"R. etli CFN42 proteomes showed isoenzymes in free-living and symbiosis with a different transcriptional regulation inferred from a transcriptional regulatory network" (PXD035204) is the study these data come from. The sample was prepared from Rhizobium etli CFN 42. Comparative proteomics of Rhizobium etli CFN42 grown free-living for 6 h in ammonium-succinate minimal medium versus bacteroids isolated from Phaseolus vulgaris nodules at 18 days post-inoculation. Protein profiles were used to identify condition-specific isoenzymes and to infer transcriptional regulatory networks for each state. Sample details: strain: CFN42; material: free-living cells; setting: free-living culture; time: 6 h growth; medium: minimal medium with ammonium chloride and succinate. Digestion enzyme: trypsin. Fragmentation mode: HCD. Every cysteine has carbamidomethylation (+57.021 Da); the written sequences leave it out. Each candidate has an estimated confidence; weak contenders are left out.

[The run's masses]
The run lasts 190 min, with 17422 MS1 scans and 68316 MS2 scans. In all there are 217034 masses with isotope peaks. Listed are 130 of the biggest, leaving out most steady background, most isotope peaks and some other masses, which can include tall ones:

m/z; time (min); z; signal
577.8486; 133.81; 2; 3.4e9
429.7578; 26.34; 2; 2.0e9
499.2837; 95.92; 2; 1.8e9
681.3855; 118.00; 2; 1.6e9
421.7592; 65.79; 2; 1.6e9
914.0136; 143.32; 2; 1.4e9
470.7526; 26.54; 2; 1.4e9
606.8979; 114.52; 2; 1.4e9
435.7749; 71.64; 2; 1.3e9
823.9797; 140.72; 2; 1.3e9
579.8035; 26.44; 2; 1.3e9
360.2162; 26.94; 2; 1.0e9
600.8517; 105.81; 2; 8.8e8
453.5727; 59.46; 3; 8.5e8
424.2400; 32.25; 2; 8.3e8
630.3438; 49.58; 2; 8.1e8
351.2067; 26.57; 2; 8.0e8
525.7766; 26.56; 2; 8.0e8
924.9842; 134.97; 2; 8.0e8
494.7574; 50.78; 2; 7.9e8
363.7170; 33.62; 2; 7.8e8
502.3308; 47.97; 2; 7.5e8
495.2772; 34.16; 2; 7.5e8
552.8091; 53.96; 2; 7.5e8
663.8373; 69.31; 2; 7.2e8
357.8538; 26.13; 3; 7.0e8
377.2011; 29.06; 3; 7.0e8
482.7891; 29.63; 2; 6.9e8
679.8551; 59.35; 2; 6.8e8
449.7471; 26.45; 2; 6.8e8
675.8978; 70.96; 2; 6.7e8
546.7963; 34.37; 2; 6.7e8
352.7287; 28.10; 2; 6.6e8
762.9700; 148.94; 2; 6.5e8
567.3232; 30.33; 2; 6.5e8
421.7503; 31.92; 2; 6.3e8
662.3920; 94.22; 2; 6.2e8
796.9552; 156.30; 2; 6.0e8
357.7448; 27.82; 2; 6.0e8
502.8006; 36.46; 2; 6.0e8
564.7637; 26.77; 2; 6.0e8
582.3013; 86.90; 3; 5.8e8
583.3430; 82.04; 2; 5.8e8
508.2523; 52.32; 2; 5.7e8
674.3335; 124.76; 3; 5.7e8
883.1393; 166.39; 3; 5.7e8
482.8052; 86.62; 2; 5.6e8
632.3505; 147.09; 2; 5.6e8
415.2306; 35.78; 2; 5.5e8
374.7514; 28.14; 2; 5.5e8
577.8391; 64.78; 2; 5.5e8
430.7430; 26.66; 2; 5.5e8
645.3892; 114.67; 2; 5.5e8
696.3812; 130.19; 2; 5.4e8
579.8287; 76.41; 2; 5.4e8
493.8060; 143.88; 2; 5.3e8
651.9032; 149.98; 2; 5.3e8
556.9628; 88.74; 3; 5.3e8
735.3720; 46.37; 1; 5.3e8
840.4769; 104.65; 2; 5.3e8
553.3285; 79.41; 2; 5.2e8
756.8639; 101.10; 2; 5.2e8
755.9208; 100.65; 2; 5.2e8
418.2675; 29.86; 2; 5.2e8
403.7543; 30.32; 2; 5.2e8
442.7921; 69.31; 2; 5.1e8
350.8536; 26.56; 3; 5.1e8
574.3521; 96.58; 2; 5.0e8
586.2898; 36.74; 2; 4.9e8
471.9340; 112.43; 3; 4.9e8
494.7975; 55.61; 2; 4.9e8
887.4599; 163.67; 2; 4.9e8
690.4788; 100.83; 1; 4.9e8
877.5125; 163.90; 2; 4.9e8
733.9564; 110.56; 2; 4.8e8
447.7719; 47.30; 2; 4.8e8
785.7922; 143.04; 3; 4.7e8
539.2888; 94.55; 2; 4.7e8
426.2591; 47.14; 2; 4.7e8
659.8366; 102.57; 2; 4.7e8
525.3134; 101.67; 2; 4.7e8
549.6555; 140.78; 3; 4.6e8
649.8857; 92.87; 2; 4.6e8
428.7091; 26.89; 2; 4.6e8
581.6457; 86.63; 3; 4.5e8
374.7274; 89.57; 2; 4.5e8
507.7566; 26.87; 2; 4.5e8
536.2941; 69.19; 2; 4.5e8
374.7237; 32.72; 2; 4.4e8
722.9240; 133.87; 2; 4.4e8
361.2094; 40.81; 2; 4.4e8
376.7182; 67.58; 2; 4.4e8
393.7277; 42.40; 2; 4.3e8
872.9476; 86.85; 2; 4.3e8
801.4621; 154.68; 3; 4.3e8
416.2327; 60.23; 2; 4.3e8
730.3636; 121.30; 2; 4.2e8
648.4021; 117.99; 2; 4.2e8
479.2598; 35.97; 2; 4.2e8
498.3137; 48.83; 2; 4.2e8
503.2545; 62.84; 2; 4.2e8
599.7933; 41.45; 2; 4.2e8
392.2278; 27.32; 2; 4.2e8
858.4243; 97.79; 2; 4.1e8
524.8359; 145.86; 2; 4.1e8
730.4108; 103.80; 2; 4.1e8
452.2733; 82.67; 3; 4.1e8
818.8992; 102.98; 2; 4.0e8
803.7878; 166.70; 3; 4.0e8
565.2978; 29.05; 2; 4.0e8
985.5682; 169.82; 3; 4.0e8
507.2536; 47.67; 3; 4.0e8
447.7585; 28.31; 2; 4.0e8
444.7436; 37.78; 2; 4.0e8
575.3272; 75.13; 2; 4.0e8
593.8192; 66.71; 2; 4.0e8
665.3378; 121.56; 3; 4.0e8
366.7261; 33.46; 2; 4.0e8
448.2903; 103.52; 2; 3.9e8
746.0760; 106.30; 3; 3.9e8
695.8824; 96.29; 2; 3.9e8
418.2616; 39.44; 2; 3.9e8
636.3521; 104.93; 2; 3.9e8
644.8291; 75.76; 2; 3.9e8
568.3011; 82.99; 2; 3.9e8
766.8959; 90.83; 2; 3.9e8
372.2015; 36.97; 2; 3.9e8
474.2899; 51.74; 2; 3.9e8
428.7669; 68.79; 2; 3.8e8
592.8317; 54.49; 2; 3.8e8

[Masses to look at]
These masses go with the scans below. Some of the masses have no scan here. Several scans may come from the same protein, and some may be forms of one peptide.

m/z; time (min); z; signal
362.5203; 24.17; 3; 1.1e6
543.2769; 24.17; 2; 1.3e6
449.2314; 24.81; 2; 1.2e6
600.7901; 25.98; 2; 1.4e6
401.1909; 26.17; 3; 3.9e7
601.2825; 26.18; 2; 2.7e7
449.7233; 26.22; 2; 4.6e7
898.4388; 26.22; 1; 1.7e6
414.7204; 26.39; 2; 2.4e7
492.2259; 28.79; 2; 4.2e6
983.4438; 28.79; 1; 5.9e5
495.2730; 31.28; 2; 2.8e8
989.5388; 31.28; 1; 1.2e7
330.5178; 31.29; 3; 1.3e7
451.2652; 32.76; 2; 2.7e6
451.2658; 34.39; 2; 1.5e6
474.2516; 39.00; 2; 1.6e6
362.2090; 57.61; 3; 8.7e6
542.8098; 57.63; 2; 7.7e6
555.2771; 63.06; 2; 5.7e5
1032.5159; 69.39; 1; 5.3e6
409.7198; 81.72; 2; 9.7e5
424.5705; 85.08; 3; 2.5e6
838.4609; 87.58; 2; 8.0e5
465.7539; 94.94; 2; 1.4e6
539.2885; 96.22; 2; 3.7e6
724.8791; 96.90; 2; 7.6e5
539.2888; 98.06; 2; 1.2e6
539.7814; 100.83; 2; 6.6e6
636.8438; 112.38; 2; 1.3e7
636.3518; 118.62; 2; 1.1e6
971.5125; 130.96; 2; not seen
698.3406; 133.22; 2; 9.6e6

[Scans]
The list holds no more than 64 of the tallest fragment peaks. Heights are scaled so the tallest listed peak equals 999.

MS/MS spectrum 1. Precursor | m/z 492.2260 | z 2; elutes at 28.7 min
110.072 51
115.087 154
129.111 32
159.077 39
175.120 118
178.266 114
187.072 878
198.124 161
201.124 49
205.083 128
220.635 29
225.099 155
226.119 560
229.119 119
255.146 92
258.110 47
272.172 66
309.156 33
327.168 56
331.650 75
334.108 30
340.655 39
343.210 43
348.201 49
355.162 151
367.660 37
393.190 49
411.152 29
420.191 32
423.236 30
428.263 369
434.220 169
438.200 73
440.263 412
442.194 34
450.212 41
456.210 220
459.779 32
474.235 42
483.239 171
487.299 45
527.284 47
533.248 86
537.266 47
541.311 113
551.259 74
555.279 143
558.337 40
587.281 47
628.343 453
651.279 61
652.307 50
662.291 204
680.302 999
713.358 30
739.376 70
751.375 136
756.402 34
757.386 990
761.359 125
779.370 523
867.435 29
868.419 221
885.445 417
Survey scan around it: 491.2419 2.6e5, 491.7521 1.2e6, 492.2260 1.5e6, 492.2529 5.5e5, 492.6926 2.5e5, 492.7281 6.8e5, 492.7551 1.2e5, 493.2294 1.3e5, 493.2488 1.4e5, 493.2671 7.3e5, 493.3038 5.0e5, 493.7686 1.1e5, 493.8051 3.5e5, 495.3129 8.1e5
Top hit: SHPAGTEVEG
Conf.: 99%
Other possibilities: none
Source protein: 30S ribosomal protein S1 (rpsA, Q2KE13)
What each peak is: y2 at 205.08 | b2 at 225.10 | b4 at 393.19 | b5 at 450.21 | b6 at 551.26 | b7 at 680.30 | b7^2+ at 340.66 | b8 at 779.37 | y2-18 at 187.07 | b6-18 at 533.25 | b7-18^2+ at 331.65 | b8-18 at 761.36 | a7 at 652.31 | a8 at 751.38 | int(PAG) at 226.12 | int(PAGT) at 327.17 | int(PAGTE) at 456.21 | int(PAGTEV) at 555.28 | H immonium at 110.07

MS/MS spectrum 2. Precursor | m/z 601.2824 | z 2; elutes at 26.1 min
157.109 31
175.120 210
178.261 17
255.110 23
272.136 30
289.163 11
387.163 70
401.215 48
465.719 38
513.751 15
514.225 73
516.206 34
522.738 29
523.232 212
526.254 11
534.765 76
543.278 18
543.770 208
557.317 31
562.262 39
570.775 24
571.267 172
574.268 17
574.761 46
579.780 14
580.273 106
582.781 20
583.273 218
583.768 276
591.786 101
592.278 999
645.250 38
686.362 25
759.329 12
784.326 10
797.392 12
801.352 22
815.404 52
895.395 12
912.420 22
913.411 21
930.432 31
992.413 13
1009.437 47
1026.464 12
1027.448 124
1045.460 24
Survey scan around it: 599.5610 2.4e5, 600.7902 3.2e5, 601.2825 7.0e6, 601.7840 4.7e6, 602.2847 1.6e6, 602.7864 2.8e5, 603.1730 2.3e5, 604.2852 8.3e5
Top hit: DRDEQ[+0.9840]RPER
Conf.: 99%
Other possibilities: none
Source protein: 30S ribosomal protein S1 (rpsA, Q2KE13)
What each peak is: y1 at 175.12 | y3 at 401.22 | y4 at 557.32 | y5 at 686.36 | y6 at 815.40 | y7 at 930.43 | y7^2+ at 465.72 | y8^2+ at 543.77 | b2 at 272.14 | b3 at 387.16 | b4 at 516.21 | b5 at 645.25 | b6 at 801.35 | b8 at 1027.45 | b8^2+ at 514.23 | y1-18 at 157.11 | y6-18 at 797.39 | y7-18 at 912.42 | y7-17 at 913.41 | y8-18^2+ at 534.77 | b2-17 at 255.11 | b6-17 at 784.33 | b8-18 at 1009.44 | precursor-18^2+ at 592.28

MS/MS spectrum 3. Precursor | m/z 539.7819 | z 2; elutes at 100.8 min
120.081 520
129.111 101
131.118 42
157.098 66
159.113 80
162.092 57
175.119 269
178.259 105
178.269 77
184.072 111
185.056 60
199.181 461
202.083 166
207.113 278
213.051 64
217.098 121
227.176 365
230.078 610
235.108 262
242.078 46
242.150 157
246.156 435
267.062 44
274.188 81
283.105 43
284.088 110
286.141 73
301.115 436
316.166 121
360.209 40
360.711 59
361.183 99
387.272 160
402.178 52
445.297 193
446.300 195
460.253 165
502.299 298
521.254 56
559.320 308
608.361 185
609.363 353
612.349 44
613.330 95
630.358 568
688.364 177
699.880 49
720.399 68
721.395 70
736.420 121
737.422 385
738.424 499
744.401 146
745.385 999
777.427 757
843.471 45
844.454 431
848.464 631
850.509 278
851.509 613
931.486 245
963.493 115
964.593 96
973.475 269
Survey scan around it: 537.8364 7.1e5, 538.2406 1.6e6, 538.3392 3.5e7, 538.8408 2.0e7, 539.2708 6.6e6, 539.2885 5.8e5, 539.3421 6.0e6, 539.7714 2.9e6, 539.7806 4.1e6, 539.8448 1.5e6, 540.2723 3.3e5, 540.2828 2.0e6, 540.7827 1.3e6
Top hit: FSVGQ[+0.9840]VVDAR
Conf.: 99%
Other possibilities: none
Source protein: 30S ribosomal protein S1 (rpsA, Q2KE13)
What each peak is: y1 at 175.12 | y2 at 246.16 | y3 at 361.18 | y4 at 460.25 | y5 at 559.32 | y6 at 688.36 | y7 at 745.39 | y8 at 844.45 | y9 at 931.49 | b2 at 235.11 | b2-18 at 217.10 | b3-18 at 316.17 | a2 at 207.11 | int(VGQ[+0.9840]) at 286.14 | F immonium at 120.08

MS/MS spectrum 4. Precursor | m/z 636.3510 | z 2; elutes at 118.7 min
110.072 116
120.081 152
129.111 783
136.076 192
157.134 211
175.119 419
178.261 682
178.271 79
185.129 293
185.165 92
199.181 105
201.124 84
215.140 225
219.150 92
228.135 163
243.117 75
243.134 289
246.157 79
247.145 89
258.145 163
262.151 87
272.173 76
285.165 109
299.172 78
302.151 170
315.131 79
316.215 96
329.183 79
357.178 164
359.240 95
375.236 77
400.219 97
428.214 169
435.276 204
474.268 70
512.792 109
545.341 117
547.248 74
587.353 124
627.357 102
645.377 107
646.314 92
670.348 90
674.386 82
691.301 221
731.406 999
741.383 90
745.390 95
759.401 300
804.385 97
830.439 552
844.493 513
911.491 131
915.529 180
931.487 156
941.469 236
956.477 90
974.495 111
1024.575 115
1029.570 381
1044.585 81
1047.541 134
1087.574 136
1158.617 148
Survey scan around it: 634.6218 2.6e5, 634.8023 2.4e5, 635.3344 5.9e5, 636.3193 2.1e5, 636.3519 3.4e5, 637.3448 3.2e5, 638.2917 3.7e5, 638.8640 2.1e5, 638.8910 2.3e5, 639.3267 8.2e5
Top hit: IENALGEAVLSR
Conf.: 99%
Other possibilities: none
Source protein: 30S ribosomal protein S1 (rpsA, Q2KE13)
What each peak is: y1 at 175.12 | y2 at 262.15 | y3 at 375.24 | y5 at 545.34 | y6 at 674.39 | y7 at 731.41 | y8 at 844.49 | y9 at 915.53 | y10 at 1029.57 | y11 at 1158.62 | b2 at 243.13 | b3 at 357.18 | b4 at 428.21 | a2 at 215.14 | a3 at 329.18 | a4 at 400.22 | int(NAL) at 299.17 | int(ENA) at 315.13

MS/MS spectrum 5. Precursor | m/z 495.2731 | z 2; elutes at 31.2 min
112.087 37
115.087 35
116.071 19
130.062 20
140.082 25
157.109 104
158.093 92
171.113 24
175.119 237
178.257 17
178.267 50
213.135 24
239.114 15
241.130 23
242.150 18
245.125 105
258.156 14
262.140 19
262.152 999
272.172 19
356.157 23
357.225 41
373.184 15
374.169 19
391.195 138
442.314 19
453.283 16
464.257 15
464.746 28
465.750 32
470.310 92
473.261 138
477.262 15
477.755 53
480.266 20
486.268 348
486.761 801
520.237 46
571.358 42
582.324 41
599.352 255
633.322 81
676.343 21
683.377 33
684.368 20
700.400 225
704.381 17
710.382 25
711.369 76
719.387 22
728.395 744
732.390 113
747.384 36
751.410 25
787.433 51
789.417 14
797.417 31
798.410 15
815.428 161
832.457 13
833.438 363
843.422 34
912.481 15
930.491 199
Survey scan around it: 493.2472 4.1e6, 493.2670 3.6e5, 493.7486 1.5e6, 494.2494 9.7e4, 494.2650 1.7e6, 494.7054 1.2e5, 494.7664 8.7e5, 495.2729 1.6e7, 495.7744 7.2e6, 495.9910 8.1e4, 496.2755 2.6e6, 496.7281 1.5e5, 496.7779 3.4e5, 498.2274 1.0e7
Top hit: RTVLEESR
Conf.: 99%
Other possibilities: none
Source protein: 30S ribosomal protein S1 (rpsA, Q2KE13)
What each peak is: y1 at 175.12 | y2 at 262.15 | y3 at 391.20 | y4 at 520.24 | y5 at 633.32 | y6 at 732.39 | y7 at 833.44 | b2 at 258.16 | b3 at 357.23 | b4 at 470.31 | b5 at 599.35 | b6 at 728.40 | b7 at 815.43 | y1-18 at 157.11 | y1-17 at 158.09 | y2-17 at 245.13 | y3-18 at 373.18 | y3-17 at 374.17 | b2-17 at 241.13 | b4-17 at 453.28 | b5-17 at 582.32 | b6-18 at 710.38 | b6-17 at 711.37 | b7-18 at 797.42 | a4 at 442.31 | a5 at 571.36 | a6 at 700.40 | a7 at 787.43 | precursor-18^2+ at 486.27 | precursor-17^2+ at 486.76 | R-17 immonium at 112.09

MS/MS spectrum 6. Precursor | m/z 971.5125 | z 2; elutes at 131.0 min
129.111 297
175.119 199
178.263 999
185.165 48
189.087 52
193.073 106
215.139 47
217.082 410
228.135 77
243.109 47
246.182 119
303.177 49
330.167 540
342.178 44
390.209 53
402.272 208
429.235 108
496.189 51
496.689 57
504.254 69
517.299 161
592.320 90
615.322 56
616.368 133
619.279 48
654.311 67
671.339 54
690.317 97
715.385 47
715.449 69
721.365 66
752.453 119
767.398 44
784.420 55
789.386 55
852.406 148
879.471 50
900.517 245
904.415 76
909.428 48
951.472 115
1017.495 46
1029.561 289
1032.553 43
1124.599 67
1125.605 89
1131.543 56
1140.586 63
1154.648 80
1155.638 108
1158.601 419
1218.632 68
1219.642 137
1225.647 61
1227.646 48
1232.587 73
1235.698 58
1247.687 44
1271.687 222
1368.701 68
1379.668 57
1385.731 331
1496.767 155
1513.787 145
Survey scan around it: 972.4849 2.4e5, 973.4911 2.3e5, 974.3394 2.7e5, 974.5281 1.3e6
Top hit: SEIVQNLEEGQVVDGVVK
Conf.: 99%
Other possibilities: none
Source protein: 30S ribosomal protein S1 (rpsA, Q2KE13)
What each peak is: y2 at 246.18 | y4 at 402.27 | y5 at 517.30 | y6 at 616.37 | y9 at 900.52 | y10 at 1029.56 | y11 at 1158.60 | y12 at 1271.69 | y13 at 1385.73 | y14 at 1513.79 | b2 at 217.08 | b3 at 330.17 | b4 at 429.24 | b6 at 671.34 | b7 at 784.42 | y11-18 at 1140.59 | y13-17 at 1368.70 | y14-17 at 1496.77 | b6-17 at 654.31 | b7-17 at 767.40 | a2 at 189.09 | int(VQ) at 228.14 | int(QN) at 243.11 | int(VQN) at 342.18

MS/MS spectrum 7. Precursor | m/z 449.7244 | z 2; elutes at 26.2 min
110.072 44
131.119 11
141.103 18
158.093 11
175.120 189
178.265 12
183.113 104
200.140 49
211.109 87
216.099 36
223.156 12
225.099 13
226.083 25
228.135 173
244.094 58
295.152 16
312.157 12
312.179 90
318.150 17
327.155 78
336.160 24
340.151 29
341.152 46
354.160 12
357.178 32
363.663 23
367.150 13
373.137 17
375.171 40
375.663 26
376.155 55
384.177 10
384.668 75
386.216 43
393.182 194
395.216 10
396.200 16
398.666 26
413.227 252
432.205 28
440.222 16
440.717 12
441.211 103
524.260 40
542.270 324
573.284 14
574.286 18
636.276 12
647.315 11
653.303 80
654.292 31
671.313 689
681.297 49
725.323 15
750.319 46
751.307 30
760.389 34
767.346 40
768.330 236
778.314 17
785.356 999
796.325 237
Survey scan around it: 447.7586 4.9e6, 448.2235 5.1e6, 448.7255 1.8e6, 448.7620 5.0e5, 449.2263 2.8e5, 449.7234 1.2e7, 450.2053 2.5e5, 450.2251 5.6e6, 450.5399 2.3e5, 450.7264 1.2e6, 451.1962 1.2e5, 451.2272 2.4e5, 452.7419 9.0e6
Top hit: INQ[+0.9840]ETHR
Conf.: 99%
Other possibilities: none
Source protein: 30S ribosomal protein S1 (rpsA, Q2KE13)
What each peak is: y1 at 175.12 | y2 at 312.18 | y3 at 413.23 | y4 at 542.27 | y5 at 671.31 | y5^2+ at 336.16 | y6 at 785.36 | y6^2+ at 393.18 | b2 at 228.14 | b3 at 357.18 | y1-17 at 158.09 | y2-17 at 295.15 | y3-18 at 395.22 | y3-17 at 396.20 | y4-18 at 524.26 | y5-18 at 653.30 | y5-17 at 654.29 | y5-18^2+ at 327.16 | y6-18 at 767.35 | y6-17 at 768.33 | y6-18^2+ at 384.18 | y6-17^2+ at 384.67 | b2-17 at 211.11 | b3-17 at 340.15 | a2 at 200.14 | precursor-18^2+ at 440.72 | precursor-17^2+ at 441.21 | int(NQ[+0.9840]-28) at 216.10 | int(NQ[+0.9840]) at 244.09 | int(NQ[+0.9840]E) at 373.14 | H immonium at 110.07

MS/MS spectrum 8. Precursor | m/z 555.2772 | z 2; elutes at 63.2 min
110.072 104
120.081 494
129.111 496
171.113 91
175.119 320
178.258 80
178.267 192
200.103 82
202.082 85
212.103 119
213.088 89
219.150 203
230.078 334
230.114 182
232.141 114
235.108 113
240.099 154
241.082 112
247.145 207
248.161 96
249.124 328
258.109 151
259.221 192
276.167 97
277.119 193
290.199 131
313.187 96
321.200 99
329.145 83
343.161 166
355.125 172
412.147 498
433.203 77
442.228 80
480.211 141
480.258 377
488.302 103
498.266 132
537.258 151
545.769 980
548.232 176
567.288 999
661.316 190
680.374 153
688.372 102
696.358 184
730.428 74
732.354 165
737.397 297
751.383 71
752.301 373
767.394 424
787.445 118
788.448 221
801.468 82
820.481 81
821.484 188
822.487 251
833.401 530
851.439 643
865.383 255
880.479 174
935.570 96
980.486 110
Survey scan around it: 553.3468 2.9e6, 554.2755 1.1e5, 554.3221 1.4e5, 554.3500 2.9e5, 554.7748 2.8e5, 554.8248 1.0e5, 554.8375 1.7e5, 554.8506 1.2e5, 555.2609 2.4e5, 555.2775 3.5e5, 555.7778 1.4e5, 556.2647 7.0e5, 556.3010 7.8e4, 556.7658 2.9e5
Top hit: QENGLSGFTR picked at isotope +1
Conf.: 90%
Other possibilities: none
What each peak is: y1 at 175.12 | y2 at 276.17 | y4 at 480.26 | y5 at 567.29 | y6 at 680.37 | y7 at 737.40 | y8 at 851.44 | y9 at 980.49 | b2 at 258.11 | b2-18 at 240.10 | b2-17 at 241.08 | b3-17 at 355.13 | b4-17 at 412.15 | a2 at 230.11 | precursor-18^2+ at 545.77 | int(GL) at 171.11 | int(FT) at 249.12 | F immonium at 120.08

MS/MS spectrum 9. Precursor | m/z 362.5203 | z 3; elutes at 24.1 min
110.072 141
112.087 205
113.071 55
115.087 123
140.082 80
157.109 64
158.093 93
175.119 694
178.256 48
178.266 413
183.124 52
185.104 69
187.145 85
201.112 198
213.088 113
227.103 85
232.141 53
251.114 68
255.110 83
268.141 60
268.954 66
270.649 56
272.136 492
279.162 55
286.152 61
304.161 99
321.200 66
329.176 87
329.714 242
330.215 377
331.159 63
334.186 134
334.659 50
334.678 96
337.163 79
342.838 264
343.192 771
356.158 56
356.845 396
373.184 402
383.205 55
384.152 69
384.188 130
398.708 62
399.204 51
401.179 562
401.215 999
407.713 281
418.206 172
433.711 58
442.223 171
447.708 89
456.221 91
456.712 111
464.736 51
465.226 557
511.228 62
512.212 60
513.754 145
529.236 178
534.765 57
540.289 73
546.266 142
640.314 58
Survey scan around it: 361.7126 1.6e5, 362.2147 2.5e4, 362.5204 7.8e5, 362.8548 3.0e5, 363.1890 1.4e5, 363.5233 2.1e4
Relative to scan 2, this peptide measures about 116.01 Da lighter. Recurring here: that scan's y1 and y3. Shifted by that mass, divided by the ion's charge: that scan's b5 to 529.24 (b4 here), b8^2+ to 456.22 (b7^2+ here), y7^2+ to 407.71 (y6^2+ here).
Top hit: RDEQRPER
Conf.: 99%
Other possibilities: none
Source protein: 30S ribosomal protein S1 (rpsA, Q2KE13)
What each peak is: y1 at 175.12 | y2 at 304.16 | y3 at 401.22 | y3^2+ at 201.11 | y4^2+ at 279.16 | y5^2+ at 343.19 | y6^2+ at 407.71 | y7^2+ at 465.23 | b2 at 272.14 | b3 at 401.18 | b4 at 529.24 | b7^2+ at 456.22 | y1-18 at 157.11 | y1-17 at 158.09 | y2-18 at 286.15 | y3-18 at 383.21 | y3-17 at 384.19 | y4-17 at 540.29 | y4-17^2+ at 270.65 | y5-18^2+ at 334.19 | y5-17^2+ at 334.68 | y6-18^2+ at 398.71 | y6-17^2+ at 399.20 | y7-17^2+ at 456.71 | b2-17 at 255.11 | b3-17 at 384.15 | b4-18 at 511.23 | b4-17 at 512.21 | b5-17^2+ at 334.66 | b7-17^2+ at 447.71 | a3 at 373.18 | precursor-17^3+ at 356.85 | int(PE) at 227.10 | R-17 immonium at 112.09

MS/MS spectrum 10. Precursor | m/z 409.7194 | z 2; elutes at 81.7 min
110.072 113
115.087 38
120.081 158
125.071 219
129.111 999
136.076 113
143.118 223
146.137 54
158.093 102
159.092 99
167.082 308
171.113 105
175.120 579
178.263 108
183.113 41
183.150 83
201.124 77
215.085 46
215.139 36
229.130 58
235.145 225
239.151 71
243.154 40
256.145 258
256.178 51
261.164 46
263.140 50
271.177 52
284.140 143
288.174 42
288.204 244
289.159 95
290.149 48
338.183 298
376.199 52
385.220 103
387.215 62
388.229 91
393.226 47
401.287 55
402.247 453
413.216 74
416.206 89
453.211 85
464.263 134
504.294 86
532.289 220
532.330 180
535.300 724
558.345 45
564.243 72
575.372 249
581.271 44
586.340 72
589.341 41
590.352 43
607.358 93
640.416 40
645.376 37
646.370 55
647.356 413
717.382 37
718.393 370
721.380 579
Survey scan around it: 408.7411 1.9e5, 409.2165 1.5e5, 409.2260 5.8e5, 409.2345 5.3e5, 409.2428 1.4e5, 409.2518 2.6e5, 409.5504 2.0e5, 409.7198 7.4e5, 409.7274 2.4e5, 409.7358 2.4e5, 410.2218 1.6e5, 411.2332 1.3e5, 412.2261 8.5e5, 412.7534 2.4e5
Top hit: PWAAFAR
Conf.: 99%
Other possibilities: none
Source protein: 30S ribosomal protein S1 (rpsA, Q2KE13)
What each peak is: y1 at 175.12 | y3 at 393.23 | y4 at 464.26 | y5 at 535.30 | y6 at 721.38 | b2 at 284.14 | y1-17 at 158.09 | y2-17 at 229.13 | y3-17 at 376.20 | a2 at 256.15 | int(AAF) at 290.15 | F immonium at 120.08 | W immonium at 159.09

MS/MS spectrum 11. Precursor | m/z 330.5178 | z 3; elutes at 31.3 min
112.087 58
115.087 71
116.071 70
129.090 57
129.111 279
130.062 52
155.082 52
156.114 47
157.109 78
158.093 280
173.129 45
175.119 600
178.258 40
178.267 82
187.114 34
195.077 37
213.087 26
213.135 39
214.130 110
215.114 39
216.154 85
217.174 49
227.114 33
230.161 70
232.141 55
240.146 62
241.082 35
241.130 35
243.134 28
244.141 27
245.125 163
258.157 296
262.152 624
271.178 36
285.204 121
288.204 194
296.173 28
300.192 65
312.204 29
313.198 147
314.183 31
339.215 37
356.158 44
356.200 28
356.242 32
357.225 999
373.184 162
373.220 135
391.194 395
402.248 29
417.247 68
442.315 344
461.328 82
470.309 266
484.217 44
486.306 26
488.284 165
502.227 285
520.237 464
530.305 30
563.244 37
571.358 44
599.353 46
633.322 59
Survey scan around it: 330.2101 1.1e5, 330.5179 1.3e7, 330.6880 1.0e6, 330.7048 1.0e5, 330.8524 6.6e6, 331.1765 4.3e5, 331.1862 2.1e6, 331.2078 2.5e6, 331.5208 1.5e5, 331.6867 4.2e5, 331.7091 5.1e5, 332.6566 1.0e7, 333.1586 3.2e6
Same neutral mass as scan 5, at another charge and at about the same time. The peaks in common include that scan's b3, b4, b5, y1, y2, y3, y4 and y5.
Top hit: RTVLEESR
Conf.: 99%
Other possibilities: none
Source protein: 30S ribosomal protein S1 (rpsA, Q2KE13)
What each peak is: y1 at 175.12 | y2 at 262.15 | y3 at 391.19 | y4 at 520.24 | y5 at 633.32 | b2 at 258.16 | b3 at 357.23 | b4 at 470.31 | b5 at 599.35 | y1-18 at 157.11 | y1-17 at 158.09 | y2-18 at 244.14 | y2-17 at 245.13 | y3-18 at 373.18 | y4-18 at 502.23 | b2-18 at 240.15 | b2-17 at 241.13 | b3-18 at 339.22 | a2 at 230.16 | a4 at 442.32 | a5 at 571.36 | int(LE) at 243.13 | R-17 immonium at 112.09

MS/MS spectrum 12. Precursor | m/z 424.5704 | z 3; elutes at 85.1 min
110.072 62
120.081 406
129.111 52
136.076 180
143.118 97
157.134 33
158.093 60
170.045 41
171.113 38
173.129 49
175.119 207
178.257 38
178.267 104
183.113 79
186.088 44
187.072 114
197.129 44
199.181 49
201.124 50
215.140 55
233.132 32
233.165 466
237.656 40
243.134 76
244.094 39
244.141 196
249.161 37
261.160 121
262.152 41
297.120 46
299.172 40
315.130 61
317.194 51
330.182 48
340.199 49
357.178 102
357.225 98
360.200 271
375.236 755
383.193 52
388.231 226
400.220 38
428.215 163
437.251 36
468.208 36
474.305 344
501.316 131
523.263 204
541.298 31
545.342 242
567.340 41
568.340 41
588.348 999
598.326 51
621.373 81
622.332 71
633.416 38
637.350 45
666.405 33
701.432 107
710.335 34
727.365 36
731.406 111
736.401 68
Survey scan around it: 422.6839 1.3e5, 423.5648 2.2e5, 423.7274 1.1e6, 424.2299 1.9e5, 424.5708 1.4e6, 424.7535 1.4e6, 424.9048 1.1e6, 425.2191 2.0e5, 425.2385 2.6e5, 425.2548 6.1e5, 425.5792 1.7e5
Same neutral mass as scan 4, in a different charge state, but 34 min earlier. Shared peaks include scan 4's b2, b3, b4, y1, y2, y3, y5 and y7.
Top hit: IENALGEAVLSR
Conf.: 99%
Other possibilities: none
Source protein: 30S ribosomal protein S1 (rpsA, Q2KE13)
What each peak is: y1 at 175.12 | y2 at 262.15 | y3 at 375.24 | y4 at 474.31 | y4^2+ at 237.66 | y5 at 545.34 | y7 at 731.41 | b2 at 243.13 | b3 at 357.18 | b4 at 428.22 | b5 at 541.30 | b6 at 598.33 | b7 at 727.37 | y1-17 at 158.09 | y2-18 at 244.14 | y3-18 at 357.23 | b7-17 at 710.34 | a2 at 215.14 | a4 at 400.22 | int(ENA-18) at 297.12 | int(NAL) at 299.17 | int(ENA) at 315.13

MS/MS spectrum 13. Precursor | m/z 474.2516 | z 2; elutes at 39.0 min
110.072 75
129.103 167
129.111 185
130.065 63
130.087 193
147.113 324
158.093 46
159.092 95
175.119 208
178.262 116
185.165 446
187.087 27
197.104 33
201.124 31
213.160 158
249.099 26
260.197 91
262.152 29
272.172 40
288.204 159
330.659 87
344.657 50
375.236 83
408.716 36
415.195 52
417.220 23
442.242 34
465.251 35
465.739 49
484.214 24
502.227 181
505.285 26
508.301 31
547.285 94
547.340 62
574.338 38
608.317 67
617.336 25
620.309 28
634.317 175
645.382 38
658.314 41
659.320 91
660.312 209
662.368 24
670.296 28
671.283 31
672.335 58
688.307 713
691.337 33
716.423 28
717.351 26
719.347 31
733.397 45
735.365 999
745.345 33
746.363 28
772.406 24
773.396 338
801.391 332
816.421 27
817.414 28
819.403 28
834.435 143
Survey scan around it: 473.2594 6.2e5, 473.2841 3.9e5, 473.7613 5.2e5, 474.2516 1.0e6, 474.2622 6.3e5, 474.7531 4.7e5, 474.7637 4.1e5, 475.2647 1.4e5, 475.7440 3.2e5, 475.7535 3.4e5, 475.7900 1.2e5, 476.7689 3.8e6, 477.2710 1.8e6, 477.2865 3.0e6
Top hit: REESWIK
Conf.: 95%
Other possibilities: none
Source protein: 30S ribosomal protein S1 (rpsA, Q2KE13)
What each peak is: y1 at 147.11 | y2 at 260.20 | b3 at 415.20 | b4 at 502.23 | b5 at 688.31 | b5^2+ at 344.66 | b6 at 801.39 | y1-18 at 129.10 | y1-17 at 130.09 | b4-18 at 484.21 | b5-18 at 670.30 | b5-17 at 671.28 | a5 at 660.31 | a6 at 773.40 | precursor-18^2+ at 465.25 | precursor-17^2+ at 465.74 | W immonium at 159.09
Probable second peptide in the scan: IVTSGDVTR (2+, m/z 474.26): y1 at 175.12 | b2 at 213.16 | y3 at 375.24 | y5 at 547.29 | y6 at 634.32 | y7 at 735.37 | y8 at 834.44

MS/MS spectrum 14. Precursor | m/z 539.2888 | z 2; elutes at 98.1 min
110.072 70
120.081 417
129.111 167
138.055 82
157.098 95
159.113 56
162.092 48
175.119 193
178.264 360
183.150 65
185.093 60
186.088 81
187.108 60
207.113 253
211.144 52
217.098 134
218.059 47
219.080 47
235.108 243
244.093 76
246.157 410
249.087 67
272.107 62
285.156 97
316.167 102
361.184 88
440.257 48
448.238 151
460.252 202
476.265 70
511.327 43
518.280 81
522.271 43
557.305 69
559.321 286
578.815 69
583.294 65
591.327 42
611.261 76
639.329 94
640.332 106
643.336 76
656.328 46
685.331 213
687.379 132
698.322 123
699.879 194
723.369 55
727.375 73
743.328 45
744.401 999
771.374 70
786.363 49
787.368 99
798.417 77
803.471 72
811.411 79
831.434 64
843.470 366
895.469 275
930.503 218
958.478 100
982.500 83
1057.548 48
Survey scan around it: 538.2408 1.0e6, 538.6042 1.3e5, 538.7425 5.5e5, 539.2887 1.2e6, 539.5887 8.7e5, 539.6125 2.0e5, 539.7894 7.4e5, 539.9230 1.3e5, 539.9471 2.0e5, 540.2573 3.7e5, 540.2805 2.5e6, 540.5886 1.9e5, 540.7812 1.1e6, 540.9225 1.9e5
Against scan 3, this peptide measures about 0.99 Da lighter. The peaks in common include that scan's b2, y1, y2, y3, y4 and y5. Moved by the same mass: that scan's y6 to 687.38, y7 to 744.40, y8 to 843.47, y9 to 930.50.
Top hit: FSVGQVVDAR
Conf.: 99%
Other possibilities: none
Source protein: 30S ribosomal protein S1 (rpsA, Q2KE13)
What each peak is: y1 at 175.12 | y2 at 246.16 | y3 at 361.18 | y4 at 460.25 | y5 at 559.32 | y6 at 687.38 | y7 at 744.40 | y8 at 843.47 | y9 at 930.50 | b2 at 235.11 | y7-17 at 727.38 | b2-18 at 217.10 | b3-18 at 316.17 | a2 at 207.11 | int(VG) at 157.10 | int(SV-28) at 159.11 | int(GQ) at 186.09 | int(SV) at 187.11 | int(VGQ) at 285.16 | F immonium at 120.08

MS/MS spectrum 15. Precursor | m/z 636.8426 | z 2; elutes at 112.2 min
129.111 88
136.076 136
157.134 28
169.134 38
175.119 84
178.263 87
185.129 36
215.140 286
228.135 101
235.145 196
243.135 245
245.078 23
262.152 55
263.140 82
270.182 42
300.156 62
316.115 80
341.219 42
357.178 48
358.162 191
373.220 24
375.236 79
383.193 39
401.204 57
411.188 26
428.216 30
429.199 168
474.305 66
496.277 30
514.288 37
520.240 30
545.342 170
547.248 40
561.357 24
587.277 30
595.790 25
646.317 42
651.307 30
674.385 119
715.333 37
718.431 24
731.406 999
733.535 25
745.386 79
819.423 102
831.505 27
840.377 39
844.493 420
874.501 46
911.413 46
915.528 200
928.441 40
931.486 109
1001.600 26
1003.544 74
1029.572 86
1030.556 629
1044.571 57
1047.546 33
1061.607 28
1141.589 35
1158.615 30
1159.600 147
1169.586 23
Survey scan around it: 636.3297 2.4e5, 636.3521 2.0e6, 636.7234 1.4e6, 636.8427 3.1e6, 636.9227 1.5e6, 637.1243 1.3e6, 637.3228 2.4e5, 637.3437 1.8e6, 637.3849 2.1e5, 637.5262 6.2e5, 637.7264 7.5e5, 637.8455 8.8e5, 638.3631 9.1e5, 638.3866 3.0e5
Relative to scan 12, the neutral mass is about 0.98 Da heavier. Recurring here: scan 12's b2, y1, y2, y3, y4, y5 and y7. Moved by the same mass: that scan's b3 to 358.16, b4 to 429.20.
Top hit: IEN[+0.9840]ALGEAVLSR
Conf.: 99%
Other possibilities: none
Source protein: 30S ribosomal protein S1 (rpsA, Q2KE13)
What each peak is: y1 at 175.12 | y2 at 262.15 | y3 at 375.24 | y4 at 474.31 | y5 at 545.34 | y6 at 674.39 | y7 at 731.41 | y8 at 844.49 | y9 at 915.53 | y10 at 1030.56 | y11 at 1159.60 | b2 at 243.14 | b3 at 358.16 | b4 at 429.20 | y11-18 at 1141.59 | b4-18 at 411.19 | a2 at 215.14 | a4 at 401.20 | int(AL-28) at 157.13 | int(AL) at 185.13 | int(EN[+0.9840]) at 245.08 | int(N[+0.9840]AL) at 300.16 | int(EN[+0.9840]A) at 316.12 | int(N[+0.9840]ALG) at 357.18

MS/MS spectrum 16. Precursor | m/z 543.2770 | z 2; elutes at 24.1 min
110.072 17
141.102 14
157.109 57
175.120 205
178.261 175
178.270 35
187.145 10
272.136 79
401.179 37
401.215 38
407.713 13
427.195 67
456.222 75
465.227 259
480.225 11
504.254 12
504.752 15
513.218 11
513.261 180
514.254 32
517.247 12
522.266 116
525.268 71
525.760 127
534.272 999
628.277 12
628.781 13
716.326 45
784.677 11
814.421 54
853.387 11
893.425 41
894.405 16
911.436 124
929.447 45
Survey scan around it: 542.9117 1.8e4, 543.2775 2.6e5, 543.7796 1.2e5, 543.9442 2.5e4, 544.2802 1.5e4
Same neutral mass as scan 9, in a different charge state and at about the same time. Shared peaks include that scan's b2, b3, b7^2+, y1, y3, y6^2+ and y7^2+.
Top hit: RDEQRPER
Conf.: 95%
Other possibilities: none
Source protein: 30S ribosomal protein S1 (rpsA, Q2KE13)
What each peak is: y1 at 175.12 | y3 at 401.22 | y6 at 814.42 | y6^2+ at 407.71 | y7 at 929.45 | y7^2+ at 465.23 | b2 at 272.14 | b3 at 401.18 | b7 at 911.44 | b7^2+ at 456.22 | y1-18 at 157.11 | b7-18 at 893.43 | b7-17 at 894.41 | precursor-18^2+ at 534.27

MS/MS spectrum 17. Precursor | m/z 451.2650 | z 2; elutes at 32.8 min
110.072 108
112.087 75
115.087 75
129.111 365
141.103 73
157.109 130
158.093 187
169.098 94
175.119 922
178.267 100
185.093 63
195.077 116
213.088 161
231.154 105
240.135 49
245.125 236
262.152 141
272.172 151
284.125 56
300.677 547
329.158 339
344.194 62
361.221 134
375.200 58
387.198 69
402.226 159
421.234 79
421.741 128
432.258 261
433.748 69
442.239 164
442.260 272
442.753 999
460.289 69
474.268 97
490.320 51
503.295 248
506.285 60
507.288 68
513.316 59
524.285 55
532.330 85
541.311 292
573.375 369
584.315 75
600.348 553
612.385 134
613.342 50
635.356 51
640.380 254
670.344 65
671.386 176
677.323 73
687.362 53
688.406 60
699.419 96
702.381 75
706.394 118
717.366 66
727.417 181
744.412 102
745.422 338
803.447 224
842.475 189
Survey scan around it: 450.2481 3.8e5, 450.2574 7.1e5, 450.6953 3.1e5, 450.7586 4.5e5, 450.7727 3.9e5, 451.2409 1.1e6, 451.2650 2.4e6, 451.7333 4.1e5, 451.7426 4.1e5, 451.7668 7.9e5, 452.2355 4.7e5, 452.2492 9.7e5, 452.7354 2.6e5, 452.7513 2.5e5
Top hit: RGN[+0.9840]IVVSR
Conf.: 99%
Other possibilities: none
Source protein: 30S ribosomal protein S1 (rpsA, Q2KE13)
What each peak is: y1 at 175.12 | y2 at 262.15 | y3 at 361.22 | y4 at 460.29 | y5 at 573.38 | y6 at 688.41 | y7 at 745.42 | b3 at 329.16 | b4 at 442.24 | b5 at 541.31 | b6 at 640.38 | b7 at 727.42 | y1-18 at 157.11 | y1-17 at 158.09 | y2-17 at 245.13 | y3-17 at 344.19 | b5-17 at 524.29 | a5 at 513.32 | a6 at 612.39 | a7 at 699.42 | precursor-18^2+ at 442.26 | precursor-17^2+ at 442.75 | R-17 immonium at 112.09

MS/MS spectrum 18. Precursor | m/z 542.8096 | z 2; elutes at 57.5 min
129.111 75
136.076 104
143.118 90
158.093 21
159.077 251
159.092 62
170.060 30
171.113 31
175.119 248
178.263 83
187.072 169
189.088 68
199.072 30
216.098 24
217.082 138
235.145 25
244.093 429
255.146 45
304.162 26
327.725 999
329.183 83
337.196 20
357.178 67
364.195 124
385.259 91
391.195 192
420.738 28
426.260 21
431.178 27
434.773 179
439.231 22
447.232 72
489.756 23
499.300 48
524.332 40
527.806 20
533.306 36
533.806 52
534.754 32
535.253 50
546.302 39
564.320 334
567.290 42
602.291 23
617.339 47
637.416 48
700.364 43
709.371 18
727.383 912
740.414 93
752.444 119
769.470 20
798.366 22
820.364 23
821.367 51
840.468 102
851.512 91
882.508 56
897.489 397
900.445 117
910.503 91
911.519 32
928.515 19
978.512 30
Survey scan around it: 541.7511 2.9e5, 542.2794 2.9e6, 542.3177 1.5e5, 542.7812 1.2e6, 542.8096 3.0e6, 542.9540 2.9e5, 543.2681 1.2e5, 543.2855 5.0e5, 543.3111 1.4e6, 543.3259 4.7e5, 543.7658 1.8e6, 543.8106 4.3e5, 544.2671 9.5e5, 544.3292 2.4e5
Top hit: SQ[+0.9840]VDIRPIR
Conf.: 99%
Other possibilities: none
Source protein: 30S ribosomal protein S1 (rpsA, Q2KE13)
What each peak is: y1 at 175.12 | y3 at 385.26 | y5^2+ at 327.73 | y6 at 769.47 | y7^2+ at 434.77 | y8^2+ at 499.30 | b2 at 217.08 | b4 at 431.18 | b6 at 700.36 | b8 at 910.50 | y1-17 at 158.09 | y4-17 at 524.33 | y5-17 at 637.42 | y6-17 at 752.44 | y7-17 at 851.51 | y7-17^2+ at 426.26 | b2-18 at 199.07 | a2 at 189.09 | a8 at 882.51 | precursor-18^2+ at 533.81

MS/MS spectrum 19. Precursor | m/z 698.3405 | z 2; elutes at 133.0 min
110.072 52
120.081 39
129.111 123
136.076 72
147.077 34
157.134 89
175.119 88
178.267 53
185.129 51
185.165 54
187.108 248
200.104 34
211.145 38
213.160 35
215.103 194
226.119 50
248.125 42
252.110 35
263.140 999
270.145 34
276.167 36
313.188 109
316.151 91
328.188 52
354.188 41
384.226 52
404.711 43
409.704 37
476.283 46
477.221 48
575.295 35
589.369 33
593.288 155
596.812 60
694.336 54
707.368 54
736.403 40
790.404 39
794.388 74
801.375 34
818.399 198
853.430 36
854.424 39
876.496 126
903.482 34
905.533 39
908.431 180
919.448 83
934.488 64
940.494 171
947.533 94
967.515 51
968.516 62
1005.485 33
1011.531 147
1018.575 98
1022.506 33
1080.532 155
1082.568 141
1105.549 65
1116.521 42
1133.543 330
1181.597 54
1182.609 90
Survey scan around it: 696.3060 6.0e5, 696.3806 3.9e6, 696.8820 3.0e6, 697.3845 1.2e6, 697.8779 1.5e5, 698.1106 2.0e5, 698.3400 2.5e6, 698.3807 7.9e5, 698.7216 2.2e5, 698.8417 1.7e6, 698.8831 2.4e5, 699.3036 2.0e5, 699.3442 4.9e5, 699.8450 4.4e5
Top hit: DVTPLMHNPQPF
Conf.: 99%
Other possibilities: none
Source protein: 30S ribosomal protein S1 (rpsA, Q2KE13)
What each peak is: y2 at 263.14 | y9 at 1080.53 | b2 at 215.10 | b3 at 316.15 | b7 at 794.39 | b8 at 908.43 | b9 at 1005.49 | b10 at 1133.54 | b10-17 at 1116.52 | a2 at 187.11 | a10 at 1105.55 | int(PL) at 211.15 | int(PQ) at 226.12 | int(HN) at 252.11 | int(HNPQ) at 477.22 | int(PLMHN) at 593.29 | H immonium at 110.07 | F immonium at 120.08

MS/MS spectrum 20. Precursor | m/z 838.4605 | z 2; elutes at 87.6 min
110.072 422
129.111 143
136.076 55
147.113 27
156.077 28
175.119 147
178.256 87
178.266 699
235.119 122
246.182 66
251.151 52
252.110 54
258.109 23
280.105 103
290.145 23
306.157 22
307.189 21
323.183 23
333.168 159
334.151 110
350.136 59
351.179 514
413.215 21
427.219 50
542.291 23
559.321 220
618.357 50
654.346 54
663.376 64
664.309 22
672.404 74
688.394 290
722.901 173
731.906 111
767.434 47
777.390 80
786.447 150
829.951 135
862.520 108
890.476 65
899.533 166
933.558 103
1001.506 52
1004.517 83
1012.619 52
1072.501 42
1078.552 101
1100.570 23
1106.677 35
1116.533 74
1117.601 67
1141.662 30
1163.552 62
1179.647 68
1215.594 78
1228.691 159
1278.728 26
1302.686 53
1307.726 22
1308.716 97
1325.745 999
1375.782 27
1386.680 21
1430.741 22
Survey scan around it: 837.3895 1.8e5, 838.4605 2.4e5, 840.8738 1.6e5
Top hit: VNHPSEILNIGQQVK
Conf.: 99%
Other possibilities: none
Source protein: 30S ribosomal protein S1 (rpsA, Q2KE13)
What each peak is: y1 at 147.11 | y2 at 246.18 | y5 at 559.32 | y6 at 672.40 | y7 at 786.45 | y8 at 899.53 | y9 at 1012.62 | y10 at 1141.66 | y11 at 1228.69 | y12 at 1325.75 | y12^2+ at 663.38 | y13^2+ at 731.91 | b3 at 351.18 | b6 at 664.31 | b7 at 777.39 | b8 at 890.48 | b9 at 1004.52 | b10 at 1117.60 | b12 at 1302.69 | b13 at 1430.74 | y5-17 at 542.29 | y12-18 at 1307.73 | y12-17 at 1308.72 | y13-18^2+ at 722.90 | b3-18 at 333.17 | b3-17 at 334.15 | b10-17 at 1100.57 | a3 at 323.18 | precursor-17^2+ at 829.95 | int(HP) at 235.12 | int(NH) at 252.11 | int(NIGQ) at 413.22 | int(PSEI) at 427.22 | int(PSEILN) at 654.35 | H immonium at 110.07
Probable second peptide in the scan: ADYLVDTSHSIAETR (2+, m/z 839.41): y1 at 175.12 | b3 at 350.14 | y9 at 1001.51 | y10 at 1116.53 | y11 at 1215.59

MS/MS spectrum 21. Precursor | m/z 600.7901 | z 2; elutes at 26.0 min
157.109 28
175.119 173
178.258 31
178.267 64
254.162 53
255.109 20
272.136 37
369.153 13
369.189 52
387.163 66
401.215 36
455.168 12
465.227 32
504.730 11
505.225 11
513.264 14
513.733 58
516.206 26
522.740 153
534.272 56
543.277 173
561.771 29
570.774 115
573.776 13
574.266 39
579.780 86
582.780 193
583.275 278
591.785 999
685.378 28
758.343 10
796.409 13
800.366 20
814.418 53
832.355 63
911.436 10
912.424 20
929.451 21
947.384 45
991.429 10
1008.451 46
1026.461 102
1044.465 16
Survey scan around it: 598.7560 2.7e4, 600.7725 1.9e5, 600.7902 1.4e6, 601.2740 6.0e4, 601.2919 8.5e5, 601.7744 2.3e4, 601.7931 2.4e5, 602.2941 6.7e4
Compared with scan 2, the neutral mass is about 0.98 Da lighter. The peaks in common include scan 2's b2, b3, b4, y1 and y3. Shifted by that mass, divided by the ion's charge: that scan's b6 to 800.37, b8 to 1026.46, b8^2+ to 513.73, y5 to 685.38, y6 to 814.42.
Top hit: DRDEQRPER
Conf.: 99%
Other possibilities: none
Source protein: 30S ribosomal protein S1 (rpsA, Q2KE13)
What each peak is: y1 at 175.12 | y3 at 401.22 | y5 at 685.38 | y6 at 814.42 | y7 at 929.45 | y7^2+ at 465.23 | y8^2+ at 543.28 | b2 at 272.14 | b3 at 387.16 | b4 at 516.21 | b6 at 800.37 | b8 at 1026.46 | b8^2+ at 513.73 | y1-18 at 157.11 | y6-18 at 796.41 | y7-18 at 911.44 | y7-17 at 912.42 | y8-18^2+ at 534.27 | b2-17 at 255.11 | b3-18 at 369.15 | b8-18 at 1008.45 | b8-18^2+ at 504.73 | b8-17^2+ at 505.23 | precursor-18^2+ at 591.79 | int(RP) at 254.16

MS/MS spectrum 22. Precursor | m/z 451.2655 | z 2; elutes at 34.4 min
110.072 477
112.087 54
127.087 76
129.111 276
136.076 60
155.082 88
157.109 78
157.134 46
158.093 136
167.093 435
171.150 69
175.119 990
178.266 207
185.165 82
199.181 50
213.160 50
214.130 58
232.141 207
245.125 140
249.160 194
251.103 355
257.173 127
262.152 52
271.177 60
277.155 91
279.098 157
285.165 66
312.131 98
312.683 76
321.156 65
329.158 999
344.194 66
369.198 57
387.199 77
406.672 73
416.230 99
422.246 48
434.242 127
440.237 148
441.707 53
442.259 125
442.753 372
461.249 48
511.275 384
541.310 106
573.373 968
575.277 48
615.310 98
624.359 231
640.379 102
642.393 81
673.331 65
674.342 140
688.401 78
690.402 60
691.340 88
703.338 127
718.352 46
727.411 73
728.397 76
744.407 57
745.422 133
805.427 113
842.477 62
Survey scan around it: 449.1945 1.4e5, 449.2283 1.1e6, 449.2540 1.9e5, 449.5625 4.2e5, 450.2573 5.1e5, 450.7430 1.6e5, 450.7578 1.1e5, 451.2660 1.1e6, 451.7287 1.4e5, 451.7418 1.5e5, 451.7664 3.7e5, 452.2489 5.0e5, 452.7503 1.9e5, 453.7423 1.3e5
Same precursor as scan 17, but 2 min later. Shared peaks include scan 17's b5, b6, b7, y1, y2, y5, y6 and y7.
Top hit: RGN[+0.9840]IVVSR
Conf.: 99%
Other possibilities: none
Source protein: 30S ribosomal protein S1 (rpsA, Q2KE13)
What each peak is: y1 at 175.12 | y2 at 262.15 | y5 at 573.37 | y6 at 688.40 | y7 at 745.42 | b2 at 214.13 | b3 at 329.16 | b5 at 541.31 | b6 at 640.38 | b7 at 727.41 | y1-18 at 157.11 | y1-17 at 158.09 | y2-17 at 245.13 | y3-17 at 344.19 | y7-17 at 728.40 | b3-17 at 312.13 | precursor-18^2+ at 442.26 | precursor-17^2+ at 442.75 | int(IV-28) at 185.17 | int(IV) at 213.16 | R-17 immonium at 112.09

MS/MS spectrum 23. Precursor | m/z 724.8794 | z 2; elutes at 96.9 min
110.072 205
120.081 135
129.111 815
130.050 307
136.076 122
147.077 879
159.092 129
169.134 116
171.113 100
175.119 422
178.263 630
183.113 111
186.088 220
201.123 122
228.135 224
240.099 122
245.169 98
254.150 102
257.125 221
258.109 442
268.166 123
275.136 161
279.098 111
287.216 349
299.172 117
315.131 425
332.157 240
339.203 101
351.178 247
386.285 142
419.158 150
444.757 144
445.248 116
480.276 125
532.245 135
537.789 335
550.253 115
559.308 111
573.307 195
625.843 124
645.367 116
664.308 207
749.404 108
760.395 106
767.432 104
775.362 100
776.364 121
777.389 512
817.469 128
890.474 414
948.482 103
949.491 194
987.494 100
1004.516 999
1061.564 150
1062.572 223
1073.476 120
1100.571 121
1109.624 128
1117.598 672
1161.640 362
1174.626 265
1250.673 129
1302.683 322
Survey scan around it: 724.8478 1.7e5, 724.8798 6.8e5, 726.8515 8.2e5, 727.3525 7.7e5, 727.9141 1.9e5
Compared with scan 20, the neutral mass is about 227.16 Da lighter. The peaks in common include scan 20's b3, b6, b7, b8, b9, b10 and b12. Shifted by that mass: that scan's y5 to 332.16 (y3 here), y6 to 445.25 (y4 here).
Top hit: VNHPSEILNIGQQ
Conf.: 99%
Other possibilities: none
Source protein: 30S ribosomal protein S1 (rpsA, Q2KE13)
What each peak is: y1 at 147.08 | y2 at 275.14 | y3 at 332.16 | y4 at 445.25 | b3 at 351.18 | b6 at 664.31 | b7 at 777.39 | b8 at 890.47 | b9 at 1004.52 | b10 at 1117.60 | b10^2+ at 559.31 | b11 at 1174.63 | b12 at 1302.68 | y1-17 at 130.05 | y2-18 at 257.13 | y2-17 at 258.11 | y3-17 at 315.13 | b9-17 at 987.49 | b10-17 at 1100.57 | int(IG) at 171.11 | int(GQ) at 186.09 | int(LN) at 228.14 | int(IGQ) at 299.17 | H immonium at 110.07

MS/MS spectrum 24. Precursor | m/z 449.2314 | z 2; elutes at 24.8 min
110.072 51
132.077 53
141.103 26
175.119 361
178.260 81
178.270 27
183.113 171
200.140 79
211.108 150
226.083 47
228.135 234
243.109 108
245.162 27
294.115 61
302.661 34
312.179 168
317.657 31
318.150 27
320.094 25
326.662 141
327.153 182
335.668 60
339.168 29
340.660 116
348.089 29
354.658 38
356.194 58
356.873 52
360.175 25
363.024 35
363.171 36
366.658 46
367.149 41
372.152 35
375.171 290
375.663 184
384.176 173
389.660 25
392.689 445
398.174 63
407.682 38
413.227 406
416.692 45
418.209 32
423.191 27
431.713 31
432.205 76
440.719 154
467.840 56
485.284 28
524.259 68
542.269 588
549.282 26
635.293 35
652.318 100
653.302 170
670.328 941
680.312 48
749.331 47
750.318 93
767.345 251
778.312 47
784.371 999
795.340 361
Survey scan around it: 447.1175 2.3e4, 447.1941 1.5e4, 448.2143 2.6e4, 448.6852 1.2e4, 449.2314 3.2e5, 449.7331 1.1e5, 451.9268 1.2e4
Against scan 7, the neutral mass is about 0.99 Da lighter. Shared peaks include scan 7's b2, y1, y2, y3 and y4. Shifted by that mass, divided by the ion's charge: that scan's b3 to 356.19, y5 to 670.33, y5^2+ to 335.67, y6 to 784.37, y6^2+ to 392.69.
Top hit: INQETHR
Conf.: 99%
Other possibilities: none
Source protein: 30S ribosomal protein S1 (rpsA, Q2KE13)
What each peak is: y1 at 175.12 | y2 at 312.18 | y3 at 413.23 | y4 at 542.27 | y5 at 670.33 | y5^2+ at 335.67 | y6 at 784.37 | y6^2+ at 392.69 | b2 at 228.14 | b3 at 356.19 | y4-18 at 524.26 | y5-18 at 652.32 | y5-17 at 653.30 | y5-18^2+ at 326.66 | y5-17^2+ at 327.15 | y6-17 at 767.35 | y6-17^2+ at 384.18 | b2-17 at 211.11 | b3-17 at 339.17 | a2 at 200.14 | precursor-17^2+ at 440.72 | int(NQ) at 243.11 | int(NQE) at 372.15 | H immonium at 110.07

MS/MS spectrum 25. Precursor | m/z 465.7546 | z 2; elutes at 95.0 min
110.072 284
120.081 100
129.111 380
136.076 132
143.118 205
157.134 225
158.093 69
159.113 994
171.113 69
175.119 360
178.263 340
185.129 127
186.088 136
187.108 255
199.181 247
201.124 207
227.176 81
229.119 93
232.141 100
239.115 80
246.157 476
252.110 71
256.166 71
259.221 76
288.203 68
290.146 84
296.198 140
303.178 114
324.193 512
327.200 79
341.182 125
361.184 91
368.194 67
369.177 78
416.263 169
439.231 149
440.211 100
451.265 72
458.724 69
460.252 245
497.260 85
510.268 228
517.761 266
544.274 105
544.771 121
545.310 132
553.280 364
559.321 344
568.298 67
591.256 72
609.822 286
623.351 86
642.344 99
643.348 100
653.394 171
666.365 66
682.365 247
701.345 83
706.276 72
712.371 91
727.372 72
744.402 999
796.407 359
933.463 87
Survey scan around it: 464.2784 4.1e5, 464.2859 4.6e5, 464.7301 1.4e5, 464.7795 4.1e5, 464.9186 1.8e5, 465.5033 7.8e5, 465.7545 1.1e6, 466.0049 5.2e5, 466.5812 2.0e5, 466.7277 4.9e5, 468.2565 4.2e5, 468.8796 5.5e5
Against scan 14, the neutral mass is about 147.07 Da lighter. Recurring here: scan 14's y1, y2, y3, y4, y5 and y7.
Top hit: SVGQVVDAR
Conf.: 99%
Other possibilities: none
Source protein: 30S ribosomal protein S1 (rpsA, Q2KE13)
What each peak is: y1 at 175.12 | y2 at 246.16 | y3 at 361.18 | y4 at 460.25 | y5 at 559.32 | y7 at 744.40 | b2 at 187.11 | y1-17 at 158.09 | y7-17 at 727.37 | a2 at 159.11

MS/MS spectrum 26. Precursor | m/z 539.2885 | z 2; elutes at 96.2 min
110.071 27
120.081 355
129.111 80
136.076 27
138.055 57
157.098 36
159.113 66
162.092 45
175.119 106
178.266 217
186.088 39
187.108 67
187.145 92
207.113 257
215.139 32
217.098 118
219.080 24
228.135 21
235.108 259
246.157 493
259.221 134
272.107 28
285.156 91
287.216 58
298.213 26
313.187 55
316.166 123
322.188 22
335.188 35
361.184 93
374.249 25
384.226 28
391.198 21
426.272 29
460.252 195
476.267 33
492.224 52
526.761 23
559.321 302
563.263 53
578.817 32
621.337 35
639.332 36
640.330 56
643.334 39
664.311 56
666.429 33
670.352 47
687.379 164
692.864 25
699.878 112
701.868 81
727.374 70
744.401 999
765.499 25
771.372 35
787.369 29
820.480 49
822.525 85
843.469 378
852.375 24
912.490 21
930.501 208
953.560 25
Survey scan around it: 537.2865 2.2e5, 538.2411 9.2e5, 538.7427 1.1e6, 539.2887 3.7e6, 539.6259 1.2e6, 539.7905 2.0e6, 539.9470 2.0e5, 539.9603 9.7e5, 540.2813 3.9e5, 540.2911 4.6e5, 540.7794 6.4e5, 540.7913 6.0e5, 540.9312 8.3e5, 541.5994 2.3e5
Same precursor as scan 14, but 2 min earlier. The peaks in common include that scan's y2, y3, y4, y5, y6, y7, y8 and y9.
Top hit: FSVGQVVDAR
Conf.: 99%
Other possibilities: none
Source protein: 30S ribosomal protein S1 (rpsA, Q2KE13)
What each peak is: y1 at 175.12 | y2 at 246.16 | y3 at 361.18 | y4 at 460.25 | y5 at 559.32 | y6 at 687.38 | y7 at 744.40 | y8 at 843.47 | y9 at 930.50 | b2 at 235.11 | b4 at 391.20 | y6-17 at 670.35 | y6-18^2+ at 335.19 | y7-17 at 727.37 | y9-18 at 912.49 | b2-18 at 217.10 | b3-18 at 316.17 | a2 at 207.11 | int(VG) at 157.10 | int(SV-28) at 159.11 | int(GQ) at 186.09 | int(SV) at 187.11 | int(QV) at 228.14 | int(VGQ) at 285.16 | int(VGQV) at 384.23 | F immonium at 120.08

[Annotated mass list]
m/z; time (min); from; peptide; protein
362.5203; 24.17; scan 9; RDEQRPER; rpsA
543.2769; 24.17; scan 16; RDEQRPER; rpsA
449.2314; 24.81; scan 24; INQETHR; rpsA
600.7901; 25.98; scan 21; DRDEQRPER; rpsA
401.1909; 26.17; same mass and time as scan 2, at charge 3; DRDEQ[+0.9840]RPER; rpsA
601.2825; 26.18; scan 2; DRDEQ[+0.9840]RPER; rpsA
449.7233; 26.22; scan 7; INQ[+0.9840]ETHR; rpsA
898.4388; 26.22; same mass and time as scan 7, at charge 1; INQ[+0.9840]ETHR; rpsA
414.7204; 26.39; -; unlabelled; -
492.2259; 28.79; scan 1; SHPAGTEVEG; rpsA
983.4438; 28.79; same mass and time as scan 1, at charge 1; SHPAGTEVEG; rpsA
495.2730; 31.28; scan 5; RTVLEESR; rpsA
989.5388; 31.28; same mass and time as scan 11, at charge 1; RTVLEESR; rpsA
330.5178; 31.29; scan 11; RTVLEESR; rpsA
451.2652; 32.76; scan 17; RGN[+0.9840]IVVSR; rpsA
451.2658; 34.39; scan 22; RGN[+0.9840]IVVSR; rpsA
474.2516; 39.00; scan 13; REESWIK; rpsA
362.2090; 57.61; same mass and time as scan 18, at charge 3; SQ[+0.9840]VDIRPIR; rpsA
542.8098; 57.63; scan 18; SQ[+0.9840]VDIRPIR; rpsA
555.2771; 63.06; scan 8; QENGLSGFTR picked at isotope +1; -
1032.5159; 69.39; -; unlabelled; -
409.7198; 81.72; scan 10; PWAAFAR; rpsA
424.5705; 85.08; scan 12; IENALGEAVLSR; rpsA
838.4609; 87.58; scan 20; VNHPSEILNIGQQVK; rpsA
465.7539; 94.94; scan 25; SVGQVVDAR; rpsA
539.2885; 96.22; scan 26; FSVGQVVDAR; rpsA
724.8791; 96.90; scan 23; VNHPSEILNIGQQ; rpsA
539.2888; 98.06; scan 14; FSVGQVVDAR; rpsA
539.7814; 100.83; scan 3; FSVGQ[+0.9840]VVDAR; rpsA
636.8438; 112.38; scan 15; IEN[+0.9840]ALGEAVLSR; rpsA
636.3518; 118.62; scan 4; IENALGEAVLSR; rpsA
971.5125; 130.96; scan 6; SEIVQNLEEGQVVDGVVK; rpsA
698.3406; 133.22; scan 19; DVTPLMHNPQPF; rpsA

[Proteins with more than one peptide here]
- Scans 1, 2, 3, 4, 5, 6, 7, 9, 10, 11, 12, 13, 14, 15, 16, 17, 18, 19, 20, 21, 22, 23, 24, 25 and 26: 16 peptides of 30S ribosomal protein S1 (rpsA, Q2KE13). These scans cover residues 81-92, 97-103, 140-160, 169-184, 189-206, 234-248, 254-260, 359-375 and 496-514 of its 567 residues.